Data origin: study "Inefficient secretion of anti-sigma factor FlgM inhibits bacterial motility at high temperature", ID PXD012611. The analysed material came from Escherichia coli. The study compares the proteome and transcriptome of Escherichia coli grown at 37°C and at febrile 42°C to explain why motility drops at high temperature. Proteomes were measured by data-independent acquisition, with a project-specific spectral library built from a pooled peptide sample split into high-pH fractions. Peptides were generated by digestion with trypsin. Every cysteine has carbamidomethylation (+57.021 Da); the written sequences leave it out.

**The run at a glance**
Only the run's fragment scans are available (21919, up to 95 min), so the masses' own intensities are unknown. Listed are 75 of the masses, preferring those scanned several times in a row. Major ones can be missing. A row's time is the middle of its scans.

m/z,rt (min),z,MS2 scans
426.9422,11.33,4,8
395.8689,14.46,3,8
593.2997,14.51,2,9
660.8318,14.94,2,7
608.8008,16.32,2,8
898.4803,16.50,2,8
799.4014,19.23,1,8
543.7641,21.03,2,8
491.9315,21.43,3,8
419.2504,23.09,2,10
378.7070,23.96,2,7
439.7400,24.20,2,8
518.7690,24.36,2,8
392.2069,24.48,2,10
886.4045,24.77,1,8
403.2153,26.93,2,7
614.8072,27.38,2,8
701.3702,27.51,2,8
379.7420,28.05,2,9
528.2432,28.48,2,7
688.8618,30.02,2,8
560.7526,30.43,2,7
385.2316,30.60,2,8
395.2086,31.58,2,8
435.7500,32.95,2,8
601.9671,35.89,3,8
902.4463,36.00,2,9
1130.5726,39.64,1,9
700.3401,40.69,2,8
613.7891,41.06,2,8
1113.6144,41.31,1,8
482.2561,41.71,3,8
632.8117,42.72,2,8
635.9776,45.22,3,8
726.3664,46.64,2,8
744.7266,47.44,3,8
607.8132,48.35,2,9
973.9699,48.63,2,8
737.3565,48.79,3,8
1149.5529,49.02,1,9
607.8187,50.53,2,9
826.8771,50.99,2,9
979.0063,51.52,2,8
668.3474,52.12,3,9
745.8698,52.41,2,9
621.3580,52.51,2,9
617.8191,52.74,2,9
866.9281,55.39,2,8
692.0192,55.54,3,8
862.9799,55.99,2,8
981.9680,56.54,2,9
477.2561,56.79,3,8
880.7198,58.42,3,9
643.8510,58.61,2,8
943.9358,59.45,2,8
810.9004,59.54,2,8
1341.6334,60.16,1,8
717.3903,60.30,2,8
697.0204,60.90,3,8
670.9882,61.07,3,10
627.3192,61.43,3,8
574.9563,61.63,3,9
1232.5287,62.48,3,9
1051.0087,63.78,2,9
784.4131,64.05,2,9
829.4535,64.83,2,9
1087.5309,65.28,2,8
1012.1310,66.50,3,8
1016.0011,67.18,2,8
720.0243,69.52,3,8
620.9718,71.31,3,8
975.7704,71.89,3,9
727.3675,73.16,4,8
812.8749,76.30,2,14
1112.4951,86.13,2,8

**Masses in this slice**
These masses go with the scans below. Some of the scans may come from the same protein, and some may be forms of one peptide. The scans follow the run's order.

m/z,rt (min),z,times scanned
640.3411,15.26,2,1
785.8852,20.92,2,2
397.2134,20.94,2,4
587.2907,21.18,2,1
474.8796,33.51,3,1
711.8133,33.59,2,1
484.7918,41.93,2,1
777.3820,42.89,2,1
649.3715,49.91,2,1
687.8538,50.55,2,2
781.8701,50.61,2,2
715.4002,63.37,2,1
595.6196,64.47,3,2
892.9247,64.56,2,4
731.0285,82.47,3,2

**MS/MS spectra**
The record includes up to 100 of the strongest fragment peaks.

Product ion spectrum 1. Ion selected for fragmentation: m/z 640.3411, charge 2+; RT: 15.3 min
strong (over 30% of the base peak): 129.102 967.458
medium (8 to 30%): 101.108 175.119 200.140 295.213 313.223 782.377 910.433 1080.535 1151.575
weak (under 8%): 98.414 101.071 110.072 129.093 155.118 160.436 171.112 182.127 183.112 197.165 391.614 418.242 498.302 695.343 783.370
Possible sequences:
1. KALGGASGGYTAAR | 0.99
Protein: 2-amino-3-ketobutyrate coenzyme A ligase (kbl, P0AB78)
Ion assignments:
mz,ion
101.108,a1
171.112,LG internal
175.119,y1
182.127,b2-H2O
183.112,b2-NH3
200.140,b2
295.213,b3-H2O
313.223,b3
418.242,y4
498.302,b6
695.343,y7
782.377,y8
910.433,y10
967.458,y11
1080.535,y12
1151.575,y13

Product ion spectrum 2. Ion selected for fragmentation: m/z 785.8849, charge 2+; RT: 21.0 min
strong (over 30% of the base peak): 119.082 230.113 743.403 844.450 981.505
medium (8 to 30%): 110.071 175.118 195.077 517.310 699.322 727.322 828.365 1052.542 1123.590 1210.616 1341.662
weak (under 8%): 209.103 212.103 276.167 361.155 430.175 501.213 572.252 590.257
Possible sequences:
1. TQMSAAHTPEQITR | 0.99
Protein: 2-amino-3-ketobutyrate coenzyme A ligase (kbl, P0AB78)
Ion assignments:
mz,ion
110.071,Imm-H
175.118,y1
209.103,AH internal
212.103,b2-H2O
230.113,b2
276.167,y2
361.155,b3
430.175,b4-H2O
501.213,b5-H2O
517.310,y4
572.252,b6-H2O
590.257,b6
699.322,a7
727.322,b7
743.403,y6
828.365,b8
844.450,y7
981.505,y8
1052.542,y9
1123.590,y10
1210.616,y11
1341.662,y12

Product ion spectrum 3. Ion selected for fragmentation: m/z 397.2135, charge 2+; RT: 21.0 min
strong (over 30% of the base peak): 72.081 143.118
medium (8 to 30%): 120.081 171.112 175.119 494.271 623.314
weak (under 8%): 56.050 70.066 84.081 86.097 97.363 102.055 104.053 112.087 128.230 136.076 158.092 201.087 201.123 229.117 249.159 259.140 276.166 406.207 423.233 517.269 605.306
Possible sequences:
1. AVEAFTR | 0.99
Protein: 2-amino-3-ketobutyrate coenzyme A ligase (kbl, P0AB78)
Ion assignments:
mz,ion
72.081,Imm-V
102.055,Imm-E
112.087,Imm-R-NH3
120.081,Imm-F
143.118,a2
158.092,y1-NH3
171.112,b2
175.119,y1
201.087,EA internal
201.123,VE-CO internal
229.117,VE internal
259.140,y2-NH3
276.166,y2
406.207,y3-NH3
423.233,y3
494.271,y4
605.306,y5-H2O
623.314,y5

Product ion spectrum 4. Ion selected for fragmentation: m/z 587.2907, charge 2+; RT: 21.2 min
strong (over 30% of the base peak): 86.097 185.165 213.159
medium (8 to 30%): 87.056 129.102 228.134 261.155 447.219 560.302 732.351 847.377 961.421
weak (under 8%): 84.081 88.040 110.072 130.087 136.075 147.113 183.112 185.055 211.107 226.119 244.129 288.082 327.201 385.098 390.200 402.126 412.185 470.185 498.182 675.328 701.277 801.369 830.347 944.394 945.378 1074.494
Possible sequences: no confident match

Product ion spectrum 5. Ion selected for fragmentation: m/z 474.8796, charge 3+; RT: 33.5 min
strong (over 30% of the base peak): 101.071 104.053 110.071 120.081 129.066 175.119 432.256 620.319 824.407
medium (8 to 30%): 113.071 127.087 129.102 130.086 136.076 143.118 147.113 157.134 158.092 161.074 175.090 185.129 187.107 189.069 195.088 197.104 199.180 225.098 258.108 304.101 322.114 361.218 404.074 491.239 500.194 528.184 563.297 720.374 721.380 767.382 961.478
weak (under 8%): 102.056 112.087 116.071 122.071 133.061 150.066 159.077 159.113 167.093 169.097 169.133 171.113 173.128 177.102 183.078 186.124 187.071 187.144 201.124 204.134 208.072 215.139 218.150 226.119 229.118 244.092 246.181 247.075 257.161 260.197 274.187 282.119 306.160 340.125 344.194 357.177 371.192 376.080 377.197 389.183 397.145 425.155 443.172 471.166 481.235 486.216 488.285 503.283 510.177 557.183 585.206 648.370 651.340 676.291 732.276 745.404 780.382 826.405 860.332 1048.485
Possible sequences:
1. AGMDSHGFGMASVR | 0.99
Protein: 2-amino-3-ketobutyrate coenzyme A ligase (kbl, P0AB78)
Ion assignments:
mz,ion
101.071,a2
104.053,Imm-M
110.071,Imm-H
112.087,Imm-R-NH3
120.081,Imm-F
129.066,b2
158.092,y1-NH3
159.077,AS internal
159.113,SV-CO internal
161.074,GM-CO internal
167.093,HG-CO internal
169.097,SV-H2O internal
175.119,y1
187.107,SV internal
189.069,GM internal
195.088,HG internal
197.104,SH-CO internal
225.098,SH internal
247.075,MD internal
257.161,y2-NH3
274.187,y2
282.119,SHG internal
322.114,DSH-H2O internal
340.125,DSH internal
344.194,y3-NH3
361.218,y3
389.183,MASV internal
397.145,DSHG internal
432.256,y4
471.166,MDSH internal
481.235,y9++
563.297,y5
620.319,y6
676.291,y13++
767.382,y7
824.407,y8
860.332,b9
961.478,y9
1048.485,y10

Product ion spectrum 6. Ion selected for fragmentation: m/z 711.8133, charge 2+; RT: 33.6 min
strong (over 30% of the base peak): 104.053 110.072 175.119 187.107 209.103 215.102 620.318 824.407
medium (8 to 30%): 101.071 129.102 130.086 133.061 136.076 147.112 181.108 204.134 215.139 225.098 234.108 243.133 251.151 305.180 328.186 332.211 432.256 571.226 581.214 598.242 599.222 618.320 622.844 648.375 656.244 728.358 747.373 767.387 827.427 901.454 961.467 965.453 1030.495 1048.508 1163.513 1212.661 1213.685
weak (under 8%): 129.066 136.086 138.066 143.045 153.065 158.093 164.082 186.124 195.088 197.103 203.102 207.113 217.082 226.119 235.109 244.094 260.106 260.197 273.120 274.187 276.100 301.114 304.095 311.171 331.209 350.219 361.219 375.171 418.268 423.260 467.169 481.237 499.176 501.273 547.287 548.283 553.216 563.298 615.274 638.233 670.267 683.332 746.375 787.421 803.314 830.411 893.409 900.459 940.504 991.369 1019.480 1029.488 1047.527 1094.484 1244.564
The same neutral mass as scan 5, in a different charge state and at about the same time. Shared peaks include that scan's y4, y5, y6, y7, y8, y9, y9++ and y10.
Possible sequences:
1. AGMDSHGFGMASVR | 0.99
Protein: 2-amino-3-ketobutyrate coenzyme A ligase (kbl, P0AB78)
Ion assignments:
mz,ion
101.071,a2
104.053,Imm-M
110.072,Imm-H
129.066,b2
158.093,y1-NH3
175.119,y1
260.106,b3
274.187,y2
304.095,GMD internal
361.219,y3
432.256,y4
481.237,y9++
563.298,y5
571.226,a6
581.214,b6-H2O
599.222,b6
620.318,y6
638.233,b7-H2O
656.244,b7
767.387,y7
803.314,b8
824.407,y8
961.467,y9
991.369,b10
1030.495,y10-H2O
1048.508,y10

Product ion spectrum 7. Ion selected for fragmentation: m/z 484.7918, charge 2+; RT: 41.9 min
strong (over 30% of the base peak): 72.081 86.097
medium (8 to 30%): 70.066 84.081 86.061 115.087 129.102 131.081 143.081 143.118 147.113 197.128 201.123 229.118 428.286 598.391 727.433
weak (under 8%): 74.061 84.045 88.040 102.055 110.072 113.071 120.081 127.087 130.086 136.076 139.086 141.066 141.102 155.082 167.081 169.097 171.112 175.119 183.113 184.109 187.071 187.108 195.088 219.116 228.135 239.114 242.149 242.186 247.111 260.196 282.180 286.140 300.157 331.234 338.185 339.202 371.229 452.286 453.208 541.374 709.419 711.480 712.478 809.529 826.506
Possible sequences:
1. AAVEGIPALK | 0.99
Protein: Penicillin-binding protein 1B (mrcB, P02919)
Ion assignments:
mz,ion
70.066,Imm-P
72.081,Imm-V
84.045,Imm-E-H2O
84.081,Imm-K-NH3
86.097,Imm-L/I
102.055,Imm-E
115.087,a2
129.102,y1-H2O
130.086,y1-NH3
141.102,PA-CO internal
143.081,b2
143.118,AV-CO internal
147.113,y1
169.097,PA internal
171.112,AV internal
187.071,EG internal
201.123,VE-CO internal
229.118,VE internal
242.149,b3
242.186,y2-H2O
260.196,y2
282.180,IPA internal
286.140,VEG internal
300.157,AVE internal
331.234,y3
339.202,GIPA internal
428.286,y4
541.374,y5
598.391,y6
709.419,y7-H2O
727.433,y7
826.506,y8

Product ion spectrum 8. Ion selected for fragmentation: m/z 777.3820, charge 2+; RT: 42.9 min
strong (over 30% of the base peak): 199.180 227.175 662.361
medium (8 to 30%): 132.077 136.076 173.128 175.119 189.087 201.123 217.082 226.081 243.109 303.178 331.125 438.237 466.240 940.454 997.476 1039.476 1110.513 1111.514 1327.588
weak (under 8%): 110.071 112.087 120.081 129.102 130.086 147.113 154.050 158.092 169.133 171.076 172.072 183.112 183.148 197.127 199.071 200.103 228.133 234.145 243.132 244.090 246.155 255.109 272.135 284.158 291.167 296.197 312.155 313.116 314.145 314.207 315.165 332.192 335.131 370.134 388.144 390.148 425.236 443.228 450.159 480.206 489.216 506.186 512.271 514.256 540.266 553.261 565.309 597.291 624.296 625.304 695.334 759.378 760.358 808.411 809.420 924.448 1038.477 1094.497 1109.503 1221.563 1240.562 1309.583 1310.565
Possible sequences:
1. LLSENGYDPVYGAR | 0.90
Ion assignments:
mz,ion
112.087,Imm-R-NH3
136.076,Imm-Y
158.092,y1-NH3
169.133,PV-CO internal
172.072,NG internal
173.128,LS-CO internal
175.119,y1
183.112,LS-H2O internal
189.087,SE-CO internal
197.127,PV internal
199.071,SE-H2O internal
199.180,a2
201.123,LS internal
217.082,SE internal
226.081,EN-H2O internal
227.175,b2
244.090,EN internal
246.155,y2
296.197,b3-H2O
303.178,y3
312.155,DPV internal
313.116,SEN-H2O internal
314.207,b3
331.125,SEN internal
388.144,SENG internal
425.236,b4-H2O
450.159,NGYD internal
466.240,y4
540.266,b5-NH3
565.309,y5
597.291,b6-NH3
662.361,y6
940.454,y8
997.476,y9
1094.497,y10-NH3
1111.514,y10
1240.562,y11
1309.583,y12-H2O
1310.565,y12-NH3
1327.588,y12

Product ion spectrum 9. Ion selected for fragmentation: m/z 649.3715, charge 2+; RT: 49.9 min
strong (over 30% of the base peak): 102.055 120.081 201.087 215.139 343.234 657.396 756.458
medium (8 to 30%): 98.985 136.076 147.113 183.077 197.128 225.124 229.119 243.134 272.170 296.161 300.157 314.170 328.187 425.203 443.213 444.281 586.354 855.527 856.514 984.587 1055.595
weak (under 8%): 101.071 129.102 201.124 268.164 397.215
Possible sequences:
1. ELAEVVAAATPVK | 0.99
Protein: Ribosomal RNA small subunit methyltransferase H (rsmH, P60391)
Ion assignments:
mz,ion
102.055,a1
129.102,y1-H2O
147.113,y1
183.077,AE-H2O internal
197.128,PV internal
201.087,AE internal
201.124,EV-CO internal
215.139,a2
225.124,b2-H2O
229.119,EV internal
243.134,b2
296.161,b3-H2O
300.157,AEV internal
314.170,b3
328.187,EVV internal
343.234,y3
425.203,b4-H2O
443.213,b4
444.281,y4
586.354,y6
657.396,y7
756.458,y8
855.527,y9
1055.595,y11

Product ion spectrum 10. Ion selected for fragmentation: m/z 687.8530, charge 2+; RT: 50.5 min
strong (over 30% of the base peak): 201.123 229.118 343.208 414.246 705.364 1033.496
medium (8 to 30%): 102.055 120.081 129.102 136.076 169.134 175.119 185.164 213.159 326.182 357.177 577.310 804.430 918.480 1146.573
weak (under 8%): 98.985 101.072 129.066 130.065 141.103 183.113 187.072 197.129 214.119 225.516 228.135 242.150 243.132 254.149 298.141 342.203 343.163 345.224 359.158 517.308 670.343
Possible sequences:
1. DLLDNVQYAPAR | 0.99
Protein: DNA polymerase III subunit tau (dnaX, P06710)
Ion assignments:
mz,ion
101.072,Imm-Q
136.076,Imm-Y
175.119,y1
201.123,a2
214.119,NV internal
228.135,VQ internal
229.118,b2
326.182,y3-NH3
342.203,b3
343.163,LDN internal
343.208,y3
414.246,y4
577.310,y5
670.343,b6
705.364,y6
804.430,y7
918.480,y8
1033.496,y9
1146.573,y10

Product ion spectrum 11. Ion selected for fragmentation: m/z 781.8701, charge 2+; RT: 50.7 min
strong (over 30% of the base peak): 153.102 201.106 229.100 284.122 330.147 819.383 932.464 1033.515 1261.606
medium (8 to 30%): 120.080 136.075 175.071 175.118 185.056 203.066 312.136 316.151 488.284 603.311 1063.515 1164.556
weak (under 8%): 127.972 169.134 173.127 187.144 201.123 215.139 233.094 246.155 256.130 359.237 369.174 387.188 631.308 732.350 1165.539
Possible sequences:
1. DSVPMTLSEDEIAR | 0.99
Protein: Pantothenate kinase (coaA, P0A6I5)
Ion assignments:
mz,ion
173.127,LS-CO internal
175.071,a2
175.118,y1
185.056,b2-H2O
187.144,TL-CO internal
201.106,PM-CO internal
201.123,LS internal
203.066,b2
215.139,TL internal
229.100,PM internal
233.094,MT internal
246.155,y2
284.122,b3-H2O
312.136,PMT-H2O internal
330.147,PMT internal
359.237,y3
488.284,y4
603.311,y5
631.308,y11++
732.350,y6
819.383,y7
932.464,y8
1033.515,y9
1164.556,y10
1261.606,y11

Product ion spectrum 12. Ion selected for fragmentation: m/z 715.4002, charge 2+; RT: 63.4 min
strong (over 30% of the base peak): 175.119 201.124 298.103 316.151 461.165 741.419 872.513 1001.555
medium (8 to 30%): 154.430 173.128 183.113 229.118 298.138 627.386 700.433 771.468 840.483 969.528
Possible sequences:
1. LSDLETAIVVVDR | 0.99
Protein: Penicillin-binding protein 1B (mrcB, P02919)
Ion assignments:
mz,ion
173.128,a2
175.119,y1
183.113,b2-H2O
201.124,b2
229.118,DL internal
298.138,b3-H2O
316.151,b3
700.433,y6
771.468,y7
872.513,y8
1001.555,y9

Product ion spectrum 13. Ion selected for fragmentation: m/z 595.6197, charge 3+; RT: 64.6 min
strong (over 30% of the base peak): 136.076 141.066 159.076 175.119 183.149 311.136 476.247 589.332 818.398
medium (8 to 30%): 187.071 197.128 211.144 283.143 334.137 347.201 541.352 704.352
Possible sequences:
1. GEFYQQLTNDLETAR | 0.99
Protein: 2-amino-3-ketobutyrate coenzyme A ligase (kbl, P0AB78)
Ion assignments:
mz,ion
136.076,Imm-Y
159.076,a2
175.119,y1
187.071,b2
283.143,FY-CO internal
311.136,FY internal
334.137,b3
347.201,y3
476.247,y4
589.332,y5
704.352,y6
818.398,y7

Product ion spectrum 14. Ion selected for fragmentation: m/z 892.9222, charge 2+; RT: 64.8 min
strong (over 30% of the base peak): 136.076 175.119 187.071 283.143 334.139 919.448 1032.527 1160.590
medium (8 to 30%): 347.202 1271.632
The same neutral mass as scan 13, in a different charge state and at about the same time. The peaks in common include scan 13's b2, b3, y1 and y3.
Possible sequences:
1. GEFYQQLTNDLETAR | 0.99
Protein: 2-amino-3-ketobutyrate coenzyme A ligase (kbl, P0AB78)
Ion assignments:
mz,ion
136.076,Imm-Y
175.119,y1
187.071,b2
334.139,b3
347.202,y3
919.448,y8
1032.527,y9
1160.590,y10
1271.632,y11-NH3

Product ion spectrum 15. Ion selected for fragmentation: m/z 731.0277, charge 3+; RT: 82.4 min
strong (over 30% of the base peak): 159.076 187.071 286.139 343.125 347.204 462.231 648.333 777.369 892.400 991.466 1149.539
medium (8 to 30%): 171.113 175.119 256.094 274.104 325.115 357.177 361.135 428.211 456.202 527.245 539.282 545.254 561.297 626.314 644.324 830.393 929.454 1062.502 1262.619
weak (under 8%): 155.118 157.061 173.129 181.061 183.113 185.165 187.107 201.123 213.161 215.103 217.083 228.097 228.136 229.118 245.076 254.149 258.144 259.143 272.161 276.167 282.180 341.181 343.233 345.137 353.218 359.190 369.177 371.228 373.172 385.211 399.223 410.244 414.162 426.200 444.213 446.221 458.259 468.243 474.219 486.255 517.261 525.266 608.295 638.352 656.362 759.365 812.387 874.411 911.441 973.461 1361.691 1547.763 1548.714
Possible sequences:
1. DASSIAVGEVISAVDESVDATR | 0.99
Protein: HTH-type transcriptional regulator IscR (iscR, P0AGL0)
Ion assignments:
mz,ion
159.076,a2
171.113,AV internal
173.129,SI-CO internal
175.119,y1
183.113,SI-H2O internal
185.165,VI-CO internal
187.071,b2
187.107,SV internal
201.123,SI internal
213.161,VI internal
215.103,VD internal
217.083,ES internal
228.136,AVG internal
229.118,EV internal
245.076,DE internal
254.149,SIA-H2O internal
256.094,b3-H2O
258.144,SAV internal
259.143,y2-NH3
272.161,SIA internal
274.104,b3
276.167,y2
286.139,VGE internal
343.125,b4-H2O
347.204,y3
357.177,AVGE internal
359.190,ASSI internal
361.135,b4
371.228,SIAV internal
373.172,SAVD internal
385.211,VGEV internal
399.223,GEVI internal
444.213,y4-H2O
446.221,a5
456.202,b5-H2O
462.231,y4
474.219,b5
517.261,a6
527.245,b6-H2O
545.254,b6
561.297,y5
626.314,b7-H2O
644.324,b7
648.333,y6
759.365,y7-H2O
777.369,y7
812.387,b9-H2O
830.393,b9
892.400,y8
911.441,b10-H2O
929.454,b10
973.461,y9-H2O
991.466,y9
1062.502,y10
1149.539,y11
1262.619,y12
1361.691,y13
1547.763,y15

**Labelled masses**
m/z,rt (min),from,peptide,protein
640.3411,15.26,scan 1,KALGGASGGYTAAR,kbl
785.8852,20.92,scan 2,TQMSAAHTPEQITR,kbl
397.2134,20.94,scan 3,AVEAFTR,kbl
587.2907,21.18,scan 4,not assigned,-
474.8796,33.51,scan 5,AGMDSHGFGMASVR,kbl
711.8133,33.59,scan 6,AGMDSHGFGMASVR,kbl
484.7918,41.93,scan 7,AAVEGIPALK,mrcB
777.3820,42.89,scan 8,LLSENGYDPVYGAR,-
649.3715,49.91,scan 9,ELAEVVAAATPVK,rsmH
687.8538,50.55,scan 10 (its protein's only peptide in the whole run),DLLDNVQYAPAR,dnaX (rests on one peptide)
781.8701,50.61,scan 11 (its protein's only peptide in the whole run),DSVPMTLSEDEIAR,coaA (rests on one peptide)
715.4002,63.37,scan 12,LSDLETAIVVVDR,mrcB
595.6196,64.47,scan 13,GEFYQQLTNDLETAR,kbl
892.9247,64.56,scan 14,GEFYQQLTNDLETAR,kbl
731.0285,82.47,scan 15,DASSIAVGEVISAVDESVDATR,iscR

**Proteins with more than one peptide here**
- Scans 1, 2, 3, 5, 6, 13 and 14: 5 peptides of 2-amino-3-ketobutyrate coenzyme A ligase (kbl, P0AB78). These scans cover residues 3-17, 67-80, 244-257 and 369-389 of its 398 residues.
- Scans 7 and 12: 2 peptides of Penicillin-binding protein 1B (mrcB, P02919). These scans cover residues 453-462 and 467-479 of its 844 residues.